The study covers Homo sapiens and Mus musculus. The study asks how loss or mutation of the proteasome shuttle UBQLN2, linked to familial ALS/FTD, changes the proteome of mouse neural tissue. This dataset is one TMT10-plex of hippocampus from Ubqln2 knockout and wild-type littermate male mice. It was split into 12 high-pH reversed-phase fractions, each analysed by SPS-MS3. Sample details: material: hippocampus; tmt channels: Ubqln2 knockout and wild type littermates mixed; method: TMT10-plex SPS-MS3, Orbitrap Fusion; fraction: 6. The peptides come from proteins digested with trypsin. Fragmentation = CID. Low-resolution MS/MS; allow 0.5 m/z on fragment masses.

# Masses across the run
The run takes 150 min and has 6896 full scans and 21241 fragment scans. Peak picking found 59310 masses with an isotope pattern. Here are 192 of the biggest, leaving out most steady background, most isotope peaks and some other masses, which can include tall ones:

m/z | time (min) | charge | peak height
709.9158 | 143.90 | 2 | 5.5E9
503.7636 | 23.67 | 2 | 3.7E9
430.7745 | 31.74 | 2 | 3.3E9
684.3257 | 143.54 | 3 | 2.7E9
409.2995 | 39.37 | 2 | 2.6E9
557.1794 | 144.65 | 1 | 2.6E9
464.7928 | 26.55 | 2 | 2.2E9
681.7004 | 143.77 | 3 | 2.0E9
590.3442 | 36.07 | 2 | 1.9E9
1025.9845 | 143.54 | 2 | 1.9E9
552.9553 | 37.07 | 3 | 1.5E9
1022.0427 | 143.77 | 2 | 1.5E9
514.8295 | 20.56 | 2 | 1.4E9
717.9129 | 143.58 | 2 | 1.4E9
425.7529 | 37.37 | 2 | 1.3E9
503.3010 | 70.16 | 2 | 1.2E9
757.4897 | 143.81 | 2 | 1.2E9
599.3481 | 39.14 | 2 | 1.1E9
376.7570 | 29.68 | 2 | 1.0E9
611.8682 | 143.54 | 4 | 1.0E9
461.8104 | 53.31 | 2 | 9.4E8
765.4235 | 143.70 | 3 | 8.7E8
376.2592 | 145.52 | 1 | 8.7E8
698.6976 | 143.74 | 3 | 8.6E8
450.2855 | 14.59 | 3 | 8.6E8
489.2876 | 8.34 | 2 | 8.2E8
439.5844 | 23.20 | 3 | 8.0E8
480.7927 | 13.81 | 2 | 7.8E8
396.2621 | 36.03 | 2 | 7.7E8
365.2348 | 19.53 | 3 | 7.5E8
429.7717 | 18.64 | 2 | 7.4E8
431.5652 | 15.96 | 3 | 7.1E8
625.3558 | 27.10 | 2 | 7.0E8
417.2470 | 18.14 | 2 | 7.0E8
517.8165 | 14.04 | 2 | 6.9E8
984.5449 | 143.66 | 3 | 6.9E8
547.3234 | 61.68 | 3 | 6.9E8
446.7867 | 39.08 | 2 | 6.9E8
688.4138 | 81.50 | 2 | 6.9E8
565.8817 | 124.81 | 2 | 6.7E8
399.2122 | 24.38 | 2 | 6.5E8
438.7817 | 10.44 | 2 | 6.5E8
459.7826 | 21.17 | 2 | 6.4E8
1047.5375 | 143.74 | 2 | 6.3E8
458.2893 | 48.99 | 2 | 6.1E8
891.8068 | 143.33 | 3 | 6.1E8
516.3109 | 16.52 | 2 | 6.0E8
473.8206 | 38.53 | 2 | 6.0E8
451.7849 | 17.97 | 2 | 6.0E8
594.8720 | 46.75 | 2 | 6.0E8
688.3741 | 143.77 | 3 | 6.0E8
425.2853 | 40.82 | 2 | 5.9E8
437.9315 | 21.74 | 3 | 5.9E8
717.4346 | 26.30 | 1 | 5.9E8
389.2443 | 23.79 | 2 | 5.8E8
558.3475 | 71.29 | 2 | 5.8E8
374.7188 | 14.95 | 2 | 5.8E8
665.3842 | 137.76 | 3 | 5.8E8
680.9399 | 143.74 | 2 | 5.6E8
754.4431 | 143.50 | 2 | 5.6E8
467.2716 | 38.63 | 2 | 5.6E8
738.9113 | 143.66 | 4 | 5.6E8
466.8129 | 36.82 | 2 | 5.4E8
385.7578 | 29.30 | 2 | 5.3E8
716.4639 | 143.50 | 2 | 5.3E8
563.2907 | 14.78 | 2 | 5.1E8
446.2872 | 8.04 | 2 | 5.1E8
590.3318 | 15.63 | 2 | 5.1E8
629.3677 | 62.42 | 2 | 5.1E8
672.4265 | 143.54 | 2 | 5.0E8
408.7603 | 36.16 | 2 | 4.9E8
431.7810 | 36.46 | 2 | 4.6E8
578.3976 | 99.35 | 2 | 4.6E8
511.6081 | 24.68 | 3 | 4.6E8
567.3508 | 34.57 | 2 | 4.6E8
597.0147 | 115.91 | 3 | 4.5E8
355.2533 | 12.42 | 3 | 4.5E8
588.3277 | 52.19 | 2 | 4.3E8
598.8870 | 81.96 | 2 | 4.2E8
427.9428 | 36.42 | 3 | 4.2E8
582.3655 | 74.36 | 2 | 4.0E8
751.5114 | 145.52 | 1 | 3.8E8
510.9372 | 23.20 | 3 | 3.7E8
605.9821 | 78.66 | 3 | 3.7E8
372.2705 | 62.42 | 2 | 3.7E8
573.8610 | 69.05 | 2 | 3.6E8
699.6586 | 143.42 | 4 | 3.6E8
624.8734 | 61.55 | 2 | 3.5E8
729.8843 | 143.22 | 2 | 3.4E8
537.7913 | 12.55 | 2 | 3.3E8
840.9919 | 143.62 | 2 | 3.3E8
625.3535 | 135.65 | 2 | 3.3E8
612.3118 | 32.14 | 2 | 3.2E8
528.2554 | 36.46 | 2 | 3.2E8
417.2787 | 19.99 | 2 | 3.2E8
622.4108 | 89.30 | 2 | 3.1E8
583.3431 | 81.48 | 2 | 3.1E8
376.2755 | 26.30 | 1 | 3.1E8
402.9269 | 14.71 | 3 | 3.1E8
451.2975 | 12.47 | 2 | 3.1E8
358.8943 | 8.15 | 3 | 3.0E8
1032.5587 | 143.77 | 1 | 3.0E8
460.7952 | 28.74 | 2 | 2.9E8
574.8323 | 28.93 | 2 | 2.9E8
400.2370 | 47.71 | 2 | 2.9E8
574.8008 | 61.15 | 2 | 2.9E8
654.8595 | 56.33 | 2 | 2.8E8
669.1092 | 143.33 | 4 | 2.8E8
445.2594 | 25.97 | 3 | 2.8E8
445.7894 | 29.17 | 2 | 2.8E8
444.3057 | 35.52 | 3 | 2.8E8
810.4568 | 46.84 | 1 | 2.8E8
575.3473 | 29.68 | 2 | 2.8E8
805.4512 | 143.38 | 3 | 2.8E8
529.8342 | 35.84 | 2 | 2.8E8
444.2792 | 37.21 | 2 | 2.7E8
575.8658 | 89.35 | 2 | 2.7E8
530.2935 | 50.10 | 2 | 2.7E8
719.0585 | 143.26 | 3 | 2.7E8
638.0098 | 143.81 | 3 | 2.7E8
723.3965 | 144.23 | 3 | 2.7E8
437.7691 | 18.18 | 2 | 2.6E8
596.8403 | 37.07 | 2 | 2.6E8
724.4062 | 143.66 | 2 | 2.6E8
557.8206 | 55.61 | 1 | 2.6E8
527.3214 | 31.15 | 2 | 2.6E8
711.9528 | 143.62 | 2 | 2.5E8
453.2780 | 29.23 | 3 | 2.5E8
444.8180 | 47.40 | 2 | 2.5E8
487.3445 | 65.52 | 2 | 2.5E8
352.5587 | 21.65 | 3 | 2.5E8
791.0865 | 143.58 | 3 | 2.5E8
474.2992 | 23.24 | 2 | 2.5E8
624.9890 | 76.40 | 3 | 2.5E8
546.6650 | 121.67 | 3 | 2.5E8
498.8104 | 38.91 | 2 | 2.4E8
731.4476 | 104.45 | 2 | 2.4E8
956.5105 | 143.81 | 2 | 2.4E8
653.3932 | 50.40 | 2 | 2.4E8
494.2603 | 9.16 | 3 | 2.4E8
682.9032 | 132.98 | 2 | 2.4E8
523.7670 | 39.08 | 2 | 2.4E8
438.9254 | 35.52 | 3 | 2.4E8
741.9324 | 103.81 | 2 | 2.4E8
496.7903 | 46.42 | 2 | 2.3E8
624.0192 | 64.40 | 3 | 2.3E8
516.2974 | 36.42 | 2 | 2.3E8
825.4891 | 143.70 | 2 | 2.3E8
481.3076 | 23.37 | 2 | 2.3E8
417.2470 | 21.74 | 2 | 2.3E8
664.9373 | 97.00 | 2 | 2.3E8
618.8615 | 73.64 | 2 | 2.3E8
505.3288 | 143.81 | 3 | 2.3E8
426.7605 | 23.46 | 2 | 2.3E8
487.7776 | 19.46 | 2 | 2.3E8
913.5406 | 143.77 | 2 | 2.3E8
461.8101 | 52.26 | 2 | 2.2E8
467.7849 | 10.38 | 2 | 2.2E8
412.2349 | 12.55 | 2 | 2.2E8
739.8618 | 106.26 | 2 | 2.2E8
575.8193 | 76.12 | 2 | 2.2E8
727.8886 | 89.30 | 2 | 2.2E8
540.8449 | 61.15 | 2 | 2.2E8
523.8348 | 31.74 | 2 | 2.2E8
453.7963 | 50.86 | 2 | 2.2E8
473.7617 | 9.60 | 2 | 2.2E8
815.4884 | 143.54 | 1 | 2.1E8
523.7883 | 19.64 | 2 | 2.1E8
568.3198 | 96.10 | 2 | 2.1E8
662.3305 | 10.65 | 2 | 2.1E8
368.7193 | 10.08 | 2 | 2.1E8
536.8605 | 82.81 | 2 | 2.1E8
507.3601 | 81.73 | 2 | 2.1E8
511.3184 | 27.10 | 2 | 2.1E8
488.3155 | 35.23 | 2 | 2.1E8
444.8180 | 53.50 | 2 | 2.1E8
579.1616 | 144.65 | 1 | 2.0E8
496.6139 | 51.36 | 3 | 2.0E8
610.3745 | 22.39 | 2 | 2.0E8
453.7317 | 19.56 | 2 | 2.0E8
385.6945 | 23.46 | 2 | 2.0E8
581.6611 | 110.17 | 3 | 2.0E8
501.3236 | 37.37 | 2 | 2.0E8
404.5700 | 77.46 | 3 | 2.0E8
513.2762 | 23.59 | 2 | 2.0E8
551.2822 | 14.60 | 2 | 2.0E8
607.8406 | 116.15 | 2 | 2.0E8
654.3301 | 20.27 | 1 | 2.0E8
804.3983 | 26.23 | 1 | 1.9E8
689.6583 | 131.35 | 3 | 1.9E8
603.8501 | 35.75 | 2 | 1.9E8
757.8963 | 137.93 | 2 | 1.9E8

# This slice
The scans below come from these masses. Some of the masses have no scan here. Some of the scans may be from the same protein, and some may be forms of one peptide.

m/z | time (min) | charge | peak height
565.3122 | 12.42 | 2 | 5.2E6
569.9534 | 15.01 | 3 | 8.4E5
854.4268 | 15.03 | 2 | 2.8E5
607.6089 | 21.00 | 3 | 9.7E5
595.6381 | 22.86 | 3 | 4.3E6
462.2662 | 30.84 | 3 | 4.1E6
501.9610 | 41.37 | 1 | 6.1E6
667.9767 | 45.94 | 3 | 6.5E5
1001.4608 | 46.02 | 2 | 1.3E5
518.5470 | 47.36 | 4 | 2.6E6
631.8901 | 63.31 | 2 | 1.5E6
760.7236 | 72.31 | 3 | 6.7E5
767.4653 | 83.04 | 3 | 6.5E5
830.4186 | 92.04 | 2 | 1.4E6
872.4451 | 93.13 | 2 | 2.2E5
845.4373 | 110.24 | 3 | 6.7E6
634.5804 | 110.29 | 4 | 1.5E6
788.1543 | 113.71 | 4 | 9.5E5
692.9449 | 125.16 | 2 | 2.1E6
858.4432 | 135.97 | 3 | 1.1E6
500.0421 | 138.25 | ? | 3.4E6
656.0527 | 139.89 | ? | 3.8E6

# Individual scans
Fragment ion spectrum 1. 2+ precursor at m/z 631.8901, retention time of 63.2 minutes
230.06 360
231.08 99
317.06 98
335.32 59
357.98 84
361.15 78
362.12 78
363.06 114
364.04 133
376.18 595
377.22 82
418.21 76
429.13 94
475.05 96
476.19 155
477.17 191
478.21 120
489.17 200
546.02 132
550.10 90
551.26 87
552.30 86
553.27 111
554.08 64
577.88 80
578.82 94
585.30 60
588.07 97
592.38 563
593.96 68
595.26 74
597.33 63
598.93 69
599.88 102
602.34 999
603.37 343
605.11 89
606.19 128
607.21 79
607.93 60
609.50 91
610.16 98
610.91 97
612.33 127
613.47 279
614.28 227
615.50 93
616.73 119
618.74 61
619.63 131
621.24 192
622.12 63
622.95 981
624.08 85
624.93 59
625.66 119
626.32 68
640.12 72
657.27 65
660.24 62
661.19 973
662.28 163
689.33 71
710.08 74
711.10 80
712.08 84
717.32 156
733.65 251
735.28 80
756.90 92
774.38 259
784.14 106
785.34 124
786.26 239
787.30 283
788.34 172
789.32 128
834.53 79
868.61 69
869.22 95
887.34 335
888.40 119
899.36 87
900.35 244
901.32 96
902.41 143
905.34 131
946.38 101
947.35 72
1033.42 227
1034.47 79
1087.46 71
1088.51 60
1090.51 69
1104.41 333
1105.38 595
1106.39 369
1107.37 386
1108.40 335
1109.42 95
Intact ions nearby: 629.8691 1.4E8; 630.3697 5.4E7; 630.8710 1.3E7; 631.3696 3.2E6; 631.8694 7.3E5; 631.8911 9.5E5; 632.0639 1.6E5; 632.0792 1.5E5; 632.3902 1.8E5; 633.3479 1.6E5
Labelled peaks:
y3: 602.34
parent-18^2: 622.95
b4: 661.19
y1: 376.18
y3+i: 603.37
b6: 887.34
b5: 774.38
y2: 489.17
b4+i: 662.28
y4: 717.32
b6+i: 888.40
y6: 946.38
b1: 317.06
y1+i: 377.22
b2: 418.21
y6+i: 947.35
y3-17: 585.30
Rank 1: [+229.1629]-STQDLIK[+229.1629] (prob. 0.50); [+229.1629]-STQDIIK[+229.1629] (prob. 0.50)
The I/L forms fit the peaks equally well.
From: Nuclear pore membrane glycoprotein 210 (Nup210, Q9QY81) (or a close relative)

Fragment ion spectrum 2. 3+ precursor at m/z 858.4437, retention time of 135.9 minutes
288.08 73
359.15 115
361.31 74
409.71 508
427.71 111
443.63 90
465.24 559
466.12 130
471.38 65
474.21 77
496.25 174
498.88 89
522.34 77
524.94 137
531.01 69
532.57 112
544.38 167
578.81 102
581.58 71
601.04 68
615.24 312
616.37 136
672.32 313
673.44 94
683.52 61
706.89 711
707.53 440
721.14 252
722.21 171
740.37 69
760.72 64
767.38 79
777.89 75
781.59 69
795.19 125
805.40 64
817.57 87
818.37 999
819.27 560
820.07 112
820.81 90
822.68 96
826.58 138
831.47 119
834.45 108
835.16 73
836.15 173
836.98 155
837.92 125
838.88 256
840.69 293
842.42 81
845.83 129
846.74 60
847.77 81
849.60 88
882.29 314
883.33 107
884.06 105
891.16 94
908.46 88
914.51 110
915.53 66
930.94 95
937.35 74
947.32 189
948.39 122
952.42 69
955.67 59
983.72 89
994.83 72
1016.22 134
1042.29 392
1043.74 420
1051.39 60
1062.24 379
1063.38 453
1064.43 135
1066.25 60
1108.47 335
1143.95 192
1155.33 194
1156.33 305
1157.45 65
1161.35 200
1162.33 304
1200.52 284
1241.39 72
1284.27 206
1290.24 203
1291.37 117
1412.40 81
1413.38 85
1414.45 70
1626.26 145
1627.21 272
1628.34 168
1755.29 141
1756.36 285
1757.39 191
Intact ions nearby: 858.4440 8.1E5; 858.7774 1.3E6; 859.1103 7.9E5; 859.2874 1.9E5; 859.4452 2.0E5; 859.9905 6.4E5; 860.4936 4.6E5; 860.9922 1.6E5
Labelled peaks:
y7: 818.37
b10^2: 706.89
y7+i: 819.27
y7^2: 409.71
b7: 1042.29
y9: 1062.24
y19^2: 1108.47
b6: 882.29
b4: 672.32
b3: 615.24
b19^2: 1200.52
y6: 721.14
y10: 1161.35
b8: 1155.33
b18^2: 1143.95
y8: 947.32
y4: 496.25
b3+i: 616.37
y8+i: 948.39
y3: 359.15
b6+i: 883.33
b4+i: 673.44
b10+i: 1413.38
b10: 1412.40
y8^2: 474.21
y6^2: 361.31
y2: 288.08
y10^2: 581.58
Rank 1: [+229.1629]-QWAGPLC[+57.0215]LQEVDEPPQHALR (prob. 0.99)
From: Phosphatidylethanolamine-binding protein 1 (Pebp1, P70296)

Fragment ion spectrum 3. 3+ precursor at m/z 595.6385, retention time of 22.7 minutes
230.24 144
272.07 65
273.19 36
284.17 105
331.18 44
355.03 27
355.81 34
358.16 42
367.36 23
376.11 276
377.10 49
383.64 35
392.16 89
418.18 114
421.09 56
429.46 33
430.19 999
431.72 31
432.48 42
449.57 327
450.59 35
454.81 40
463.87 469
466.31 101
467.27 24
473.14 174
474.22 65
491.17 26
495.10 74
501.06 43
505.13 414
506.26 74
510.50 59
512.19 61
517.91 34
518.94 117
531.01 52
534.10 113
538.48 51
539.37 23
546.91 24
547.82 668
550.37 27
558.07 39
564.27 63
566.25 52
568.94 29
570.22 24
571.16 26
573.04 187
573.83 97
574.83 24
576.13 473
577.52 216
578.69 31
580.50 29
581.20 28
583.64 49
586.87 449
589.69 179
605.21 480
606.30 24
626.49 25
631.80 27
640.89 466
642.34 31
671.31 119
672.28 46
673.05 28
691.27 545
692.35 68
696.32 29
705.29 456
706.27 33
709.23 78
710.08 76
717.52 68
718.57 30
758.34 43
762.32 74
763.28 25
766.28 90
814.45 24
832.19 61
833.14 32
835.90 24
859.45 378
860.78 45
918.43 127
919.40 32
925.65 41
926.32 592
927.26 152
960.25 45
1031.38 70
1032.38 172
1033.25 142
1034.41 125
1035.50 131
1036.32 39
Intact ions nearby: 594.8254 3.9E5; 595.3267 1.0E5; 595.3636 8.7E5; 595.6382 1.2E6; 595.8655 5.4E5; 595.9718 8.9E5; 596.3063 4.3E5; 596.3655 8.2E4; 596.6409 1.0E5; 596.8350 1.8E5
Labelled peaks:
y6^2: 430.19
b8^2: 547.82
b6: 926.32
y4: 691.27
b9^2: 605.21
y3: 576.13
b6^2: 463.87
b10^2: 640.89
b11^2: 705.29
y2: 505.13
y6: 859.45
y1: 376.11
parent-18^3: 589.69
b6+i: 927.26
b5: 766.28
b4: 709.23
b2: 495.10
y2+i: 506.26
y5: 762.32
y4+i: 692.35
a3: 566.25
y1+i: 377.10
y5+i: 763.28
Rank 1: [+229.1629]-HQVN[+0.9840]GC[+57.0215]PADAEK[+229.1629] (prob. 0.95)
From: UPF0606 protein KIAA1549 (Kiaa1549, Q68FD9)

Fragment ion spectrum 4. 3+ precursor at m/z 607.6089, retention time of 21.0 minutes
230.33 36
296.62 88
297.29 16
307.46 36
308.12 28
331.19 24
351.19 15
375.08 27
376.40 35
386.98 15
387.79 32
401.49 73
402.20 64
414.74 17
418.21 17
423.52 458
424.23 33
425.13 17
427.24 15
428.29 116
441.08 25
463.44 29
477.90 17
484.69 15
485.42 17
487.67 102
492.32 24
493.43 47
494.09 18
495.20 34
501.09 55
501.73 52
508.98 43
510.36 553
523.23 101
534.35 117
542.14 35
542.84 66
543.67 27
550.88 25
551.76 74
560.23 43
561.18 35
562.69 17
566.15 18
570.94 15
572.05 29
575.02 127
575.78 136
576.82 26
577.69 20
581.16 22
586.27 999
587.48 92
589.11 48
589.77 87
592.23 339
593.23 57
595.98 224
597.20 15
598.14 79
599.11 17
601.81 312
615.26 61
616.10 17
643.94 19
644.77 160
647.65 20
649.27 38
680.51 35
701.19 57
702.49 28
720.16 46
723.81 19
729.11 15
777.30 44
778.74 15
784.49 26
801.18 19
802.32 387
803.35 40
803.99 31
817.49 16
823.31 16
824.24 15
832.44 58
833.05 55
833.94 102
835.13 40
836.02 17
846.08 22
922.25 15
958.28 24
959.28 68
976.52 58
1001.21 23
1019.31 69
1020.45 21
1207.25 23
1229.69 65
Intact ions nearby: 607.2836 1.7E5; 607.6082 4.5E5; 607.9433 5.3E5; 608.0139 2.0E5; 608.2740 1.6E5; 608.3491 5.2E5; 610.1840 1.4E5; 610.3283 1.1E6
Labelled peaks:
b4: 586.27
y8^2: 510.36
b6: 802.32
y4: 592.23
parent-18^3: 601.81
y4-17: 575.02
b2: 428.29
y4^2: 296.62
y8: 1019.31
b10: 1229.69
y4+i: 593.23
b5: 701.19
y5: 720.16
b6+i: 803.35
y3: 495.20
b1: 331.19
y8+i: 1020.45
Rank 1: [+229.1629]-TPGTDTPSDQPC[+57.0215]C[+57.0215]R (prob. 0.99)
From: a variant or close relative of Endophilin-A3 (Sh3gl3, Q62421)

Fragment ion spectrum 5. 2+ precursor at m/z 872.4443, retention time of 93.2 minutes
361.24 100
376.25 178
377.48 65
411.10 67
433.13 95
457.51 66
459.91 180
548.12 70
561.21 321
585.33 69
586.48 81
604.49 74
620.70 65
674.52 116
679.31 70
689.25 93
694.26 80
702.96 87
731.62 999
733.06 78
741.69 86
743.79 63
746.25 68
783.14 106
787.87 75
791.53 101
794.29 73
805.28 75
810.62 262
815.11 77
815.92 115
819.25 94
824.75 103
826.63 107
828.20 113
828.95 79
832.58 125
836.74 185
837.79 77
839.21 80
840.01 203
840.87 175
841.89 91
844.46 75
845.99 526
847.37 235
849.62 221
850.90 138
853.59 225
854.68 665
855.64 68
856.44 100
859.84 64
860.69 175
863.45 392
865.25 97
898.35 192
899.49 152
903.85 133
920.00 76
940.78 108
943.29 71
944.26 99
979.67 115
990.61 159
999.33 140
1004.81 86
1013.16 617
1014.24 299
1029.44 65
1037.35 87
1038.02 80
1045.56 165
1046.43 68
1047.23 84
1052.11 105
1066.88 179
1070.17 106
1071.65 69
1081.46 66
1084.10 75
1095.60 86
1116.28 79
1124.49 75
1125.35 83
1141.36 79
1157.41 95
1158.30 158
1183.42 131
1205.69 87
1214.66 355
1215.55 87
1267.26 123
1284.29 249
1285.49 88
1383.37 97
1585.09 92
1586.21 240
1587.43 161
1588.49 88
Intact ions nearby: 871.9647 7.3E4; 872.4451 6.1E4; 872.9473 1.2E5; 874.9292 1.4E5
Labelled peaks:
y6: 731.62
b6: 1013.16
y7: 845.99
parent-18^2: 863.45
y4: 561.21
b6+i: 1014.24
y10: 1284.29
b5: 898.35
b2: 459.91
y1: 376.25
b8: 1183.42
b7: 1070.17
b4: 783.14
b7-18: 1052.11
b1: 361.24
y8-17: 944.26
y11: 1383.37
y2: 433.13
y10+i: 1285.49
y9: 1124.49
y8-18: 943.29
Rank 1: [+229.1629]-MVC[+57.0215]YDDGLGAGK[+229.1629] (prob. 0.99)
From: Integrin beta-1-binding protein 1 (Itgb1bp1, O35671)

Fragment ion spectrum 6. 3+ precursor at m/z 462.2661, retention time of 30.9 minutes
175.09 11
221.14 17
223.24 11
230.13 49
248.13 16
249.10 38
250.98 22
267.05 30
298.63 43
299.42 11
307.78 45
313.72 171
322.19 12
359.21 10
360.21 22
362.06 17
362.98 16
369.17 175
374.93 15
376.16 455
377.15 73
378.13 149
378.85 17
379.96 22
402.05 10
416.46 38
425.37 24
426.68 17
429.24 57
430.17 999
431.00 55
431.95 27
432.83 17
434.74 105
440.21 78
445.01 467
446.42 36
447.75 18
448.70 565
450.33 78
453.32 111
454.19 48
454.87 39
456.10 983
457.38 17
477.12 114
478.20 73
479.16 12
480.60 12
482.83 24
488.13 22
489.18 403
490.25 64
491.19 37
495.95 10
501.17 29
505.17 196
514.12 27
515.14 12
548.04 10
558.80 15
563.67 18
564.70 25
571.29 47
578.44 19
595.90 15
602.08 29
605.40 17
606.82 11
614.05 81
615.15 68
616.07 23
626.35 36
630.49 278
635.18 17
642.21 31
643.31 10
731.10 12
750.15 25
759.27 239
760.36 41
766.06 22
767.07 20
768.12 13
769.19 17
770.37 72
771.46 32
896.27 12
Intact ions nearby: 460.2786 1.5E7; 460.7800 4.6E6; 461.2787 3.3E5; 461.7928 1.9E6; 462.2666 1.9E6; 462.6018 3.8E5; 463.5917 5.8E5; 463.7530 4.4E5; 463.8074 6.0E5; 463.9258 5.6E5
Labelled peaks:
b2: 430.17
parent-18^3: 456.10
b6^2: 448.70
y1: 376.16
y2: 489.18
b5: 759.27
b7^2: 505.17
y4-18^2: 369.17
y4^2: 378.13
y1+i: 377.15
y2+i: 490.25
b2+i: 431.00
b5+i: 760.36
y3: 626.35
b3: 501.17
Rank 1: [+229.1629]-AEAEEHLK[+229.1629] (prob. 0.98)
From: Tyrosine-protein kinase ZAP-70 (Zap70, P43404)

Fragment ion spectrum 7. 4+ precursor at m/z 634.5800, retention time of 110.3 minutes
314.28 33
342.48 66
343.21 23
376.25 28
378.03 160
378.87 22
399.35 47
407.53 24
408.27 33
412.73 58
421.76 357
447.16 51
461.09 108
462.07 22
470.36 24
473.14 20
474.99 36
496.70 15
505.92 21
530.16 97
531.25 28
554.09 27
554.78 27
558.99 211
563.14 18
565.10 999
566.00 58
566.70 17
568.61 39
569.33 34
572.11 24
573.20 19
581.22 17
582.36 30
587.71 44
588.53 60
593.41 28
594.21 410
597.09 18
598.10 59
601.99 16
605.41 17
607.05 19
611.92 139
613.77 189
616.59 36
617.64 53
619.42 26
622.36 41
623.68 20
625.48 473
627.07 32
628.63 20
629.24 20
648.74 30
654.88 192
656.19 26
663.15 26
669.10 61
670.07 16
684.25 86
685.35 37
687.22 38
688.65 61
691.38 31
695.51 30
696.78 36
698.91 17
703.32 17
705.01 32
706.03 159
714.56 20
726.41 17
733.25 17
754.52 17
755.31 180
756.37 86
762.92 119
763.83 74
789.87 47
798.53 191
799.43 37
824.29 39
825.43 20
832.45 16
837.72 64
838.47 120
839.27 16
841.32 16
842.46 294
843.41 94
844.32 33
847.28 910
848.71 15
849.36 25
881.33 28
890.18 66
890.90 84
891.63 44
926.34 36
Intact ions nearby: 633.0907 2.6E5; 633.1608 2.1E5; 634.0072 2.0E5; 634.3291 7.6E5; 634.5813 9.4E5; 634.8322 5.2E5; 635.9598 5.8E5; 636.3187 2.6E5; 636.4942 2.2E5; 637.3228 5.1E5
Labelled peaks:
y17^3: 565.10
y17^2: 847.28
y18^3: 594.21
b6^2: 421.76
b6: 842.46
y13^2: 654.88
y16^2: 798.53
b10^2: 613.77
b5: 755.31
y15^2: 762.92
b2: 530.16
b6+i: 843.41
b5+i: 756.37
b4: 684.25
y18^2: 890.90
b4+i: 685.35
b2+i: 531.25
Rank 1: [+229.1629]-WNPGASPADTGDVNVHSGIIAAR picked at isotope +1 (prob. 0.98)
From: Glycogen debranching enzyme (Agl, F8VPN4)

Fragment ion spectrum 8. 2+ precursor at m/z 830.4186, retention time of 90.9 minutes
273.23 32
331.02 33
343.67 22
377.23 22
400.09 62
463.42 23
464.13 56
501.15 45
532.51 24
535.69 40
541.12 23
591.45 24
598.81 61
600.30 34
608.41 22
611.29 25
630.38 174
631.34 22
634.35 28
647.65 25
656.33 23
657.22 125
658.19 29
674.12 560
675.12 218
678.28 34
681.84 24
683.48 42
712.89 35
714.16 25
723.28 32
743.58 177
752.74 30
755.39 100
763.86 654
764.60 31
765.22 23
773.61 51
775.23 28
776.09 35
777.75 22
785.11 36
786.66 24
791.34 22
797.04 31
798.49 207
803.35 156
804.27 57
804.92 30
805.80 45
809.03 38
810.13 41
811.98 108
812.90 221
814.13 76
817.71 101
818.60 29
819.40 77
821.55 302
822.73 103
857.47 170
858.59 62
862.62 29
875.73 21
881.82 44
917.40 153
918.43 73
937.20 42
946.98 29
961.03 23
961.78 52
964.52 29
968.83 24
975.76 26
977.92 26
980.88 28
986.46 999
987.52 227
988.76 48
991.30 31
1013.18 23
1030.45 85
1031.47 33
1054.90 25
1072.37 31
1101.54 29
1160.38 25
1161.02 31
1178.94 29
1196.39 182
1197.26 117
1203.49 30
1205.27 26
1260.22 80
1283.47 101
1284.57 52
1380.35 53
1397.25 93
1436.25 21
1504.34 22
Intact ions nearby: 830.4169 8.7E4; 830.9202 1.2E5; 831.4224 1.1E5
Labelled peaks:
b7: 986.46
y6: 674.12
parent-18^2: 821.55
b7+i: 987.52
y6+i: 675.12
b9: 1196.39
b5: 743.58
b4: 630.38
b6: 857.47
y7: 803.35
y8: 917.40
y6-17: 657.22
b9+i: 1197.26
b10: 1283.47
y9: 1030.45
y11: 1260.22
y8+i: 918.43
b6+i: 858.59
b2: 400.09
y7+i: 804.27
y4: 464.13
b10+i: 1284.57
b3: 501.15
y9+i: 1031.47
a1: 273.23
y6-17+i: 658.19
y6-18: 656.33
y3: 377.23
b4+i: 631.34
Rank 1: [+229.1629]-AVTELNEPLSNED (prob. 0.99)
From: 14-3-3 protein eta (Ywhah, P68510)

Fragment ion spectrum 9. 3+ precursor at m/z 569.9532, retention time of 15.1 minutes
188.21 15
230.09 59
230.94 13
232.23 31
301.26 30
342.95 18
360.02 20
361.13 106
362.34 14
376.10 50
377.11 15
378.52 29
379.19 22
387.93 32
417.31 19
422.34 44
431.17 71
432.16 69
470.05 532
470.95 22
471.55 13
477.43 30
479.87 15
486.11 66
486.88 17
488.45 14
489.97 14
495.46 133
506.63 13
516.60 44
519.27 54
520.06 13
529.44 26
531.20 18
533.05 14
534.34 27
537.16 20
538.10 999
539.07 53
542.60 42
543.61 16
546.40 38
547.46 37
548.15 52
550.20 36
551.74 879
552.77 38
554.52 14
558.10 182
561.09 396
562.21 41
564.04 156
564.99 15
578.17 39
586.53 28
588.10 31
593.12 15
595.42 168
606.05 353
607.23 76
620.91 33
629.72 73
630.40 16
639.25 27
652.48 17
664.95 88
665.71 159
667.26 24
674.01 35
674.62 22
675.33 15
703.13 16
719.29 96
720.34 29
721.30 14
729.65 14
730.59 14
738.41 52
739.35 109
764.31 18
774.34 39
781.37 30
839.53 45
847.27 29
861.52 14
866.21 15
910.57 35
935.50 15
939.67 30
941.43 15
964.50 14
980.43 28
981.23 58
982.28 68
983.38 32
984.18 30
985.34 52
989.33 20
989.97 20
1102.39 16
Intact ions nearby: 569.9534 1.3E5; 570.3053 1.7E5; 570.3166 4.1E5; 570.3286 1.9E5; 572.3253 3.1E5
Labelled peaks:
b9^2: 551.74
y6: 606.05
b10^2: 595.42
b12-18^2 or b12-17^2: 665.71
parent-18^3: 564.04
b8^2: 495.46
b13^2: 739.35
y3: 361.13
y7: 719.29
y6+i: 607.23
b7^2: 431.17
y5: 519.27
b6: 774.34
y2: 232.23
y7+i: 720.34
Rank 1: [+229.1629]-QNGSSASQISSAEGR (prob. 0.99)
From: E3 ubiquitin-protein ligase Praja-1 (Pja1, O55176)

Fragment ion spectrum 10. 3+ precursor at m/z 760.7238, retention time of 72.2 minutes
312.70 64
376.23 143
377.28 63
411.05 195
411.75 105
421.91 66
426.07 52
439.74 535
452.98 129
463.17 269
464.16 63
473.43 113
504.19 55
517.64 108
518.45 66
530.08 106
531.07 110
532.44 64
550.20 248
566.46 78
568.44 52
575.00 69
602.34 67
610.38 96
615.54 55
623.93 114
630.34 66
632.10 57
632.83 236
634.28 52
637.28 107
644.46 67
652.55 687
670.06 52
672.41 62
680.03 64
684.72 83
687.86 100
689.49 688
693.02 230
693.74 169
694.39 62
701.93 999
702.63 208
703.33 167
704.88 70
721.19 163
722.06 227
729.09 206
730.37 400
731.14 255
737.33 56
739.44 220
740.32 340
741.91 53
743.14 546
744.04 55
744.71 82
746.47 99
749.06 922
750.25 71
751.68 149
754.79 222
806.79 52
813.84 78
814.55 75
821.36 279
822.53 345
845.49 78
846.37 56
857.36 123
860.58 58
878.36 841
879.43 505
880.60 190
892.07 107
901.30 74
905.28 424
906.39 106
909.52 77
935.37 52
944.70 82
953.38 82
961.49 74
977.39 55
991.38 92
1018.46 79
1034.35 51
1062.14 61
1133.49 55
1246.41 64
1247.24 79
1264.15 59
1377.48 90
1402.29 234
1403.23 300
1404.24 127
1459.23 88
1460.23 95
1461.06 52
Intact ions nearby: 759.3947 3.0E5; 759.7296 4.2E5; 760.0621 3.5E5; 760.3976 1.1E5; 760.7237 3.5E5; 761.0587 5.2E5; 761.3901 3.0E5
Labelled peaks:
b12^2: 701.93
y7: 878.36
b11^2: 652.55
y7^2: 439.74
y7+i: 879.43
b13^2: 730.37
b15^2: 822.53
b5-18: 740.32
y6: 821.36
y2: 463.17
y3: 550.20
parent-18^3: 754.79
b13-18^2: 721.19
y1: 376.23
b10^2: 623.93
y9^2: 517.64
y4: 637.28
y11^2: 610.38
b18^2: 953.38
b17^2: 909.52
b10: 1246.41
y2+i: 464.16
b2: 426.07
y9: 1034.35
Rank 1: [+229.1629]-PVNMSSTDANGVGPSSSSK[+229.1629] (prob. 0.99)
From: Endophilin-A3 (Sh3gl3, Q62421)

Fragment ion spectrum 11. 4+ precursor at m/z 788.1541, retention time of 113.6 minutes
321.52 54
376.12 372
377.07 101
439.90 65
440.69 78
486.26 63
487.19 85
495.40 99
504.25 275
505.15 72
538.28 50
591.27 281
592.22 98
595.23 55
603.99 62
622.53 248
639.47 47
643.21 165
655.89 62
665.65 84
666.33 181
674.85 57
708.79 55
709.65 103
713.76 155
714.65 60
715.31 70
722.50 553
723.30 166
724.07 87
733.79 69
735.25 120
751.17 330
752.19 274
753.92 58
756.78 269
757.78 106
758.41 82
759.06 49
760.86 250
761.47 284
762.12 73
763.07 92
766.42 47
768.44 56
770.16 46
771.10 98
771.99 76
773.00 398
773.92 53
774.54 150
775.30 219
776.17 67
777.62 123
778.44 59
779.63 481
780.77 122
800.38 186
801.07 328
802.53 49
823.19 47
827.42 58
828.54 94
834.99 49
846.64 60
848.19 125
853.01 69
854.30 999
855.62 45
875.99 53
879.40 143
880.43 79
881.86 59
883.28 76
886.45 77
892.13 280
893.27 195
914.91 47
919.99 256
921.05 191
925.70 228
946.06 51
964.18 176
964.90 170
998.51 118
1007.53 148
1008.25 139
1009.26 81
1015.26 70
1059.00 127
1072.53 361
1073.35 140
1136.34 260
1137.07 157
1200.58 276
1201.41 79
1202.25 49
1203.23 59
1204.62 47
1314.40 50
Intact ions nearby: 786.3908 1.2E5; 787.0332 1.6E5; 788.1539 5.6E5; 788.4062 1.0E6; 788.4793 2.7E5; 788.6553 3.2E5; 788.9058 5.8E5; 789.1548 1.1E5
Labelled peaks:
y13^2 or y21^3: 854.30
b11^2: 722.50
y1: 376.12
b18^2: 1072.53
y4: 751.17
y3: 591.27
b14^2: 892.13
y2: 504.25
y7: 1136.34
b16^2: 964.18
b17^2 or y6: 1007.53
y5: 879.40
b17-18^2: 998.51
y1+i: 377.07
y3+i: 592.22
y2-17: 487.19
b10^2: 665.65
y5+i: 880.43
y2+i: 505.15
Rank 1: [+229.1629]-WSSTRPEVASIEPLGSSEQQC[+57.0215]SQK[+229.1629] (prob. 0.99)
From: Nuclear pore membrane glycoprotein 210 (Nup210, Q9QY81)

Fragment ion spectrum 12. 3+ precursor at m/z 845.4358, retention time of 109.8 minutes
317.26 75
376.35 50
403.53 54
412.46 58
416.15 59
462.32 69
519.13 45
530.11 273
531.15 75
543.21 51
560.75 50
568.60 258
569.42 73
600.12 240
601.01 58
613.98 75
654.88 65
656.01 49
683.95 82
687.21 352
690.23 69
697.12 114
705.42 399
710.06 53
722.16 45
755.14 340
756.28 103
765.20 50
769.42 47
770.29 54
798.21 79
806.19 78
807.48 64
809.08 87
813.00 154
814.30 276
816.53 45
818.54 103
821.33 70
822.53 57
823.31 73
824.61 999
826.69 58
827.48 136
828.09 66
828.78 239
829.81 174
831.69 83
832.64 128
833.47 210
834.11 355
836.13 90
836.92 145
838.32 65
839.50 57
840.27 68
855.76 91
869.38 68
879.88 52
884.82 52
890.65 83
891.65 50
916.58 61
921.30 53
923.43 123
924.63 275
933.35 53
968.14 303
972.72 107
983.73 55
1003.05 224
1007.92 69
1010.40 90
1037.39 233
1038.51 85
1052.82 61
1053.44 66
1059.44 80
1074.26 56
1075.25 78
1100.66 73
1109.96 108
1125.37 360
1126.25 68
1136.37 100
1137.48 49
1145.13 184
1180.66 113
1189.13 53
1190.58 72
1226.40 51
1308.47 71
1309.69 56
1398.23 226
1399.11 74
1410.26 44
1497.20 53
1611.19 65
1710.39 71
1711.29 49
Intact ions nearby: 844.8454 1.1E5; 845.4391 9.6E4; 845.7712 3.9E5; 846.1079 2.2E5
Labelled peaks:
y8: 824.61
y14^2: 705.42
b9: 1125.37
y7: 687.21
b5: 755.14
b17^2: 968.14
a6: 814.30
b16^2: 924.63
b2: 530.11
y11^2: 568.60
y6: 600.12
y10: 1037.39
b12: 1398.23
y21^2: 1003.05
b21^2: 1145.13
y9: 923.43
b22^2: 1180.66
b20^2: 1109.96
b5+i: 756.28
b15^2: 855.76
b8: 1010.40
y10+i: 1038.51
y18^2: 890.65
b4: 683.95
y16^2: 798.21
b2+i: 531.15
b12+i: 1399.11
y13: 1308.47
b9+i: 1126.25
y13^2: 654.88
b19^2: 1052.82
b1: 416.15
y6+i: 601.01
b7-18: 921.30
b10: 1226.40
y5: 543.21
y10^2: 519.13
Rank 1: [+229.1629]-WNPGASPADTGDVNVHSGIIAAR (prob. 0.99)
From: Glycogen debranching enzyme (Agl, F8VPN4)

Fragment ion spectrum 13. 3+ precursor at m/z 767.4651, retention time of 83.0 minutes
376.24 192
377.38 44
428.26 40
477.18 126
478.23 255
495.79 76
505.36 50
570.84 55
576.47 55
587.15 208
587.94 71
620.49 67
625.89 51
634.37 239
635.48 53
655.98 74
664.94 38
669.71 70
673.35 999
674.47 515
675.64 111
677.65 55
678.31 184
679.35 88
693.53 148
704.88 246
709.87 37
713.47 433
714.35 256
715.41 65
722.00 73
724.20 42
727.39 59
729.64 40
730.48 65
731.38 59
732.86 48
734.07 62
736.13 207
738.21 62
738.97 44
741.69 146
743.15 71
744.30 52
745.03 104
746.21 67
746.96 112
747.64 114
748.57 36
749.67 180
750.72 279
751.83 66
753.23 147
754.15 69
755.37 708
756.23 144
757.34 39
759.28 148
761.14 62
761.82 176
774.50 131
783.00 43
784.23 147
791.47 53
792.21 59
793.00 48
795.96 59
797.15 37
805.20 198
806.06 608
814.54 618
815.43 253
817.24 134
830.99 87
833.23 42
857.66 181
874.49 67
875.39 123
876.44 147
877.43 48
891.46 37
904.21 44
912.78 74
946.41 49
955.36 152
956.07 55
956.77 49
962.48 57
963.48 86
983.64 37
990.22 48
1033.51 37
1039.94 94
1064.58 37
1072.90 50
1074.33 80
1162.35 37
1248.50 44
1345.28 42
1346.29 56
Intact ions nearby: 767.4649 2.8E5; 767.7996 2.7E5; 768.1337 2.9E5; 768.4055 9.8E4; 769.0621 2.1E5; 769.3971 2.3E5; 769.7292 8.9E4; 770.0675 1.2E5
Labelled peaks:
y4 or y11^2: 673.35
b11-17^2 or b11-18^2: 755.37
b12^2: 814.54
b10^2 or a3: 713.47
b5^2: 478.23
b8^2: 634.37
b1: 587.15
y1: 376.24
b9^2: 678.31
y15^2: 857.66
b5: 955.36
y5: 774.50
y2: 477.18
y6: 875.39
b15^2: 963.48
y7: 946.41
y1+i: 377.38
y10: 1248.50
y8: 1033.51
Rank 1: [+229.1629]-K[+229.1629]PGLTPSQSATTPVTK[+229.1629] (prob. 0.99)
From: CTTNBP2 N-terminal-like protein (Cttnbp2nl, Q99LJ0)

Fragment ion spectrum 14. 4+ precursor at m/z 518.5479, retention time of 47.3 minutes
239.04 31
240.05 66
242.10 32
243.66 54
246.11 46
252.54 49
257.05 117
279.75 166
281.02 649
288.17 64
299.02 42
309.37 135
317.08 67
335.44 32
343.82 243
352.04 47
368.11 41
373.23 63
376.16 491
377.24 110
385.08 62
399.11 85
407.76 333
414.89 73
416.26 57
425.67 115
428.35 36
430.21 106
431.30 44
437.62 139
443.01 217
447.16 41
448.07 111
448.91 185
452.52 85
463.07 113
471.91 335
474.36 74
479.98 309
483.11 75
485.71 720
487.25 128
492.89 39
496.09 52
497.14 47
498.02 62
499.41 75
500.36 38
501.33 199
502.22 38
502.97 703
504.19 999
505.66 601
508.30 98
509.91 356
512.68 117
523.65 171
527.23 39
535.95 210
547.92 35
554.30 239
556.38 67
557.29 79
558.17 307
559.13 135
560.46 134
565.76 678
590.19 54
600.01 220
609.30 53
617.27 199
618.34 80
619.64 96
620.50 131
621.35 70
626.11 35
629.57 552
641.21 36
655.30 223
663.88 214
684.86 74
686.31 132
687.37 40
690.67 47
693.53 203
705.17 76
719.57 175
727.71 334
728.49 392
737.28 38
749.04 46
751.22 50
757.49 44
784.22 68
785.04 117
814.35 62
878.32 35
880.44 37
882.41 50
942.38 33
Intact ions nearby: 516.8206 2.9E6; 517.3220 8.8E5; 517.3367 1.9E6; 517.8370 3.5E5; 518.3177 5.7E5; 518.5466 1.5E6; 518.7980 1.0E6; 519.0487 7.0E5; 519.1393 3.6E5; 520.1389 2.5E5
Labelled peaks:
y2: 504.19
y7^2: 565.76
y8^2: 629.57
y1: 376.16
b6^2: 471.91
b10^2: 727.71
b3: 558.17
b8^2: 600.01
b9^2: 663.88
b7^2: 535.95
y9^2: 693.53
y3: 617.27
y6^2: 501.33
y3^2: 309.37
b3+i: 559.13
b4: 686.31
y2-17: 487.25
y1+i: 377.24
b2: 430.21
y3+i: 618.34
b1: 317.08
b5: 814.35
b4+i: 687.37
b6: 942.38
Rank 1: [+229.1629]-SLQQQQQQQQLQK[+229.1629] (prob. 0.99)
From: Misshapen-like kinase 1 (Mink1, Q9JM52)

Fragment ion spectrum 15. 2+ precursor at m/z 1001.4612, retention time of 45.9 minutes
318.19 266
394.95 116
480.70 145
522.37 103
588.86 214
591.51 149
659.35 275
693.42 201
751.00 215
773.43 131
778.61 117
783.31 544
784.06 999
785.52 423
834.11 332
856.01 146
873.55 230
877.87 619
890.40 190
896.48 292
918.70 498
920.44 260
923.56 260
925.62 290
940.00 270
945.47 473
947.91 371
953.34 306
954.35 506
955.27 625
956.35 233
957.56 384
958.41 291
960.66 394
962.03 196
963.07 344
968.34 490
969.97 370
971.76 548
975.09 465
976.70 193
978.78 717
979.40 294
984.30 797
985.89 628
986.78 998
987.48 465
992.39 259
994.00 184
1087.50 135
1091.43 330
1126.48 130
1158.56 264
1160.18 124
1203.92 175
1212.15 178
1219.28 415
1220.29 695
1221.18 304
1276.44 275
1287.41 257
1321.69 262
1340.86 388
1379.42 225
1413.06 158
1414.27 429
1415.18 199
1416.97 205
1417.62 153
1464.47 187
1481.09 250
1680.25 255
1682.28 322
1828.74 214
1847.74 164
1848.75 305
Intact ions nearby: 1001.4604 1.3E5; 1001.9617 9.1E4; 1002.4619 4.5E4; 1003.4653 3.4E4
Labelled peaks:
y6: 783.31
b5-17: 659.35
parent-18^2: 992.39
b9-17: 1087.50
b6-17: 773.43
y4: 522.37
Rank 1: [+229.1629]-SSGQSNSNLDTC[+57.0215]AEFR (prob. 0.90)
From: Integrin beta-1-binding protein 1 (Itgb1bp1, O35671)

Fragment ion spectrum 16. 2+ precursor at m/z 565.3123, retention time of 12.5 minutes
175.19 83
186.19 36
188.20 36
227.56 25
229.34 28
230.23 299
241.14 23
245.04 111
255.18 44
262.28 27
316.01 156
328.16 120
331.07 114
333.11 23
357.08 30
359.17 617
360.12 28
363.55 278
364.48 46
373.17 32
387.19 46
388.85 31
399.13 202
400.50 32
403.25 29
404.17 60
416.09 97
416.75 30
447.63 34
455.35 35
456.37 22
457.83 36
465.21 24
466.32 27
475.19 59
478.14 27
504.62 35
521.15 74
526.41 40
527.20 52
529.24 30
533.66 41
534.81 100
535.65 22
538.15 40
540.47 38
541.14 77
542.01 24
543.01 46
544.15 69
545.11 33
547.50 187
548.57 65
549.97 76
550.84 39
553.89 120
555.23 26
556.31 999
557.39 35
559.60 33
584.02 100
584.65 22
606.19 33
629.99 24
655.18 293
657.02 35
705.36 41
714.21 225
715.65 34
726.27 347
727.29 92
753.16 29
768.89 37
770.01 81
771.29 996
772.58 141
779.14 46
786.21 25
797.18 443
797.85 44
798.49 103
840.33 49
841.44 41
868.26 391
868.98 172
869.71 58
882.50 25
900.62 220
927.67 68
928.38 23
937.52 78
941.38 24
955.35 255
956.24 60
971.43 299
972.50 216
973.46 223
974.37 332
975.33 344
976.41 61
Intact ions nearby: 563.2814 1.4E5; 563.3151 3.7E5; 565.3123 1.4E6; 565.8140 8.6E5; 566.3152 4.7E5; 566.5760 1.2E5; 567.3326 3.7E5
Labelled peaks:
parent-18^2: 556.31
y9: 771.29
b1: 359.17
b7: 797.18
b8: 868.26
b6: 726.27
b5: 655.18
b9: 955.35
y8: 714.21
y3-17: 316.01
a1: 331.07
y2-17: 245.04
b2: 416.09
b6+i: 727.29
y4: 404.17
b9+i: 956.24
y5: 475.19
b1+i: 360.12
y3: 333.11
Rank 1: [+229.1629]-EGPAAAAASR (prob. 0.99)
From: EP300-interacting inhibitor of differentiation 2 (Eid2, Q6X7S9)

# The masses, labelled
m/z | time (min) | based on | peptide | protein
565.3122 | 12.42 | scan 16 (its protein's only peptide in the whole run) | [+229.1629]-EGPAAAAASR | Eid2 (rests on one peptide)
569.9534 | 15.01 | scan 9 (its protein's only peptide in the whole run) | [+229.1629]-QNGSSASQISSAEGR | Pja1 (rests on one peptide)
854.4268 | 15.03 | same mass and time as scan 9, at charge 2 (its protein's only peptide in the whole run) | [+229.1629]-QNGSSASQISSAEGR | Pja1 (rests on one peptide)
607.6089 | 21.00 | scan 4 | [+229.1629]-TPGTDTPSDQPC[+57.0215]C[+57.0215]R | a variant or close relative of Sh3gl3
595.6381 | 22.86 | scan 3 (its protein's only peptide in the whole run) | [+229.1629]-HQVN[+0.9840]GC[+57.0215]PADAEK[+229.1629] | Kiaa1549 (rests on one peptide)
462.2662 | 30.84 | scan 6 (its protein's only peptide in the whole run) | [+229.1629]-AEAEEHLK[+229.1629] | Zap70 (rests on one peptide)
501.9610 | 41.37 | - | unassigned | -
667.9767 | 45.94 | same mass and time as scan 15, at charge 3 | [+229.1629]-SSGQSNSNLDTC[+57.0215]AEFR | Itgb1bp1
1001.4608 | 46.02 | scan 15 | [+229.1629]-SSGQSNSNLDTC[+57.0215]AEFR | Itgb1bp1
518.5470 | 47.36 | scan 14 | [+229.1629]-SLQQQQQQQQLQK[+229.1629] | Mink1
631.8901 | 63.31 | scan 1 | [+229.1629]-STQDLIK[+229.1629] (I or L uncertain) | Nup210 (or a close relative)
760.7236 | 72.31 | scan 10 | [+229.1629]-PVNMSSTDANGVGPSSSSK[+229.1629] | Sh3gl3
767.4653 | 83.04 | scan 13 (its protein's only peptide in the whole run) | [+229.1629]-K[+229.1629]PGLTPSQSATTPVTK[+229.1629] | Cttnbp2nl (rests on one peptide)
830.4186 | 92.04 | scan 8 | [+229.1629]-AVTELNEPLSNED | Ywhah
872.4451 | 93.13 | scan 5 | [+229.1629]-MVC[+57.0215]YDDGLGAGK[+229.1629] | Itgb1bp1
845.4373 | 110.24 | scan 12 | [+229.1629]-WNPGASPADTGDVNVHSGIIAAR | Agl
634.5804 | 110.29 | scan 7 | [+229.1629]-WNPGASPADTGDVNVHSGIIAAR picked at isotope +1 | Agl
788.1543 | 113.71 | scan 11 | [+229.1629]-WSSTRPEVASIEPLGSSEQQC[+57.0215]SQK[+229.1629] | Nup210
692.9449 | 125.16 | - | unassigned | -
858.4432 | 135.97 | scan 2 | [+229.1629]-QWAGPLC[+57.0215]LQEVDEPPQHALR | Pebp1
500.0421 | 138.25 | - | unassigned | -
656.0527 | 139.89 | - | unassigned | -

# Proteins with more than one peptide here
- Scans 1 and 11: 2 peptides of Nuclear pore membrane glycoprotein 210 (Nup210, Q9QY81). These scans cover residues 56-79 and 928-934 of its 1886 residues. 1 of the peptides could also come from a close relative.
- Scans 4 and 10: 2 peptides of Endophilin-A3 (Sh3gl3, Q62421) or of its close relatives.
- Scans 5 and 15: 2 peptides of Integrin beta-1-binding protein 1 (Itgb1bp1, O35671). These scans cover residues 49-64 and 141-152 of its 200 residues.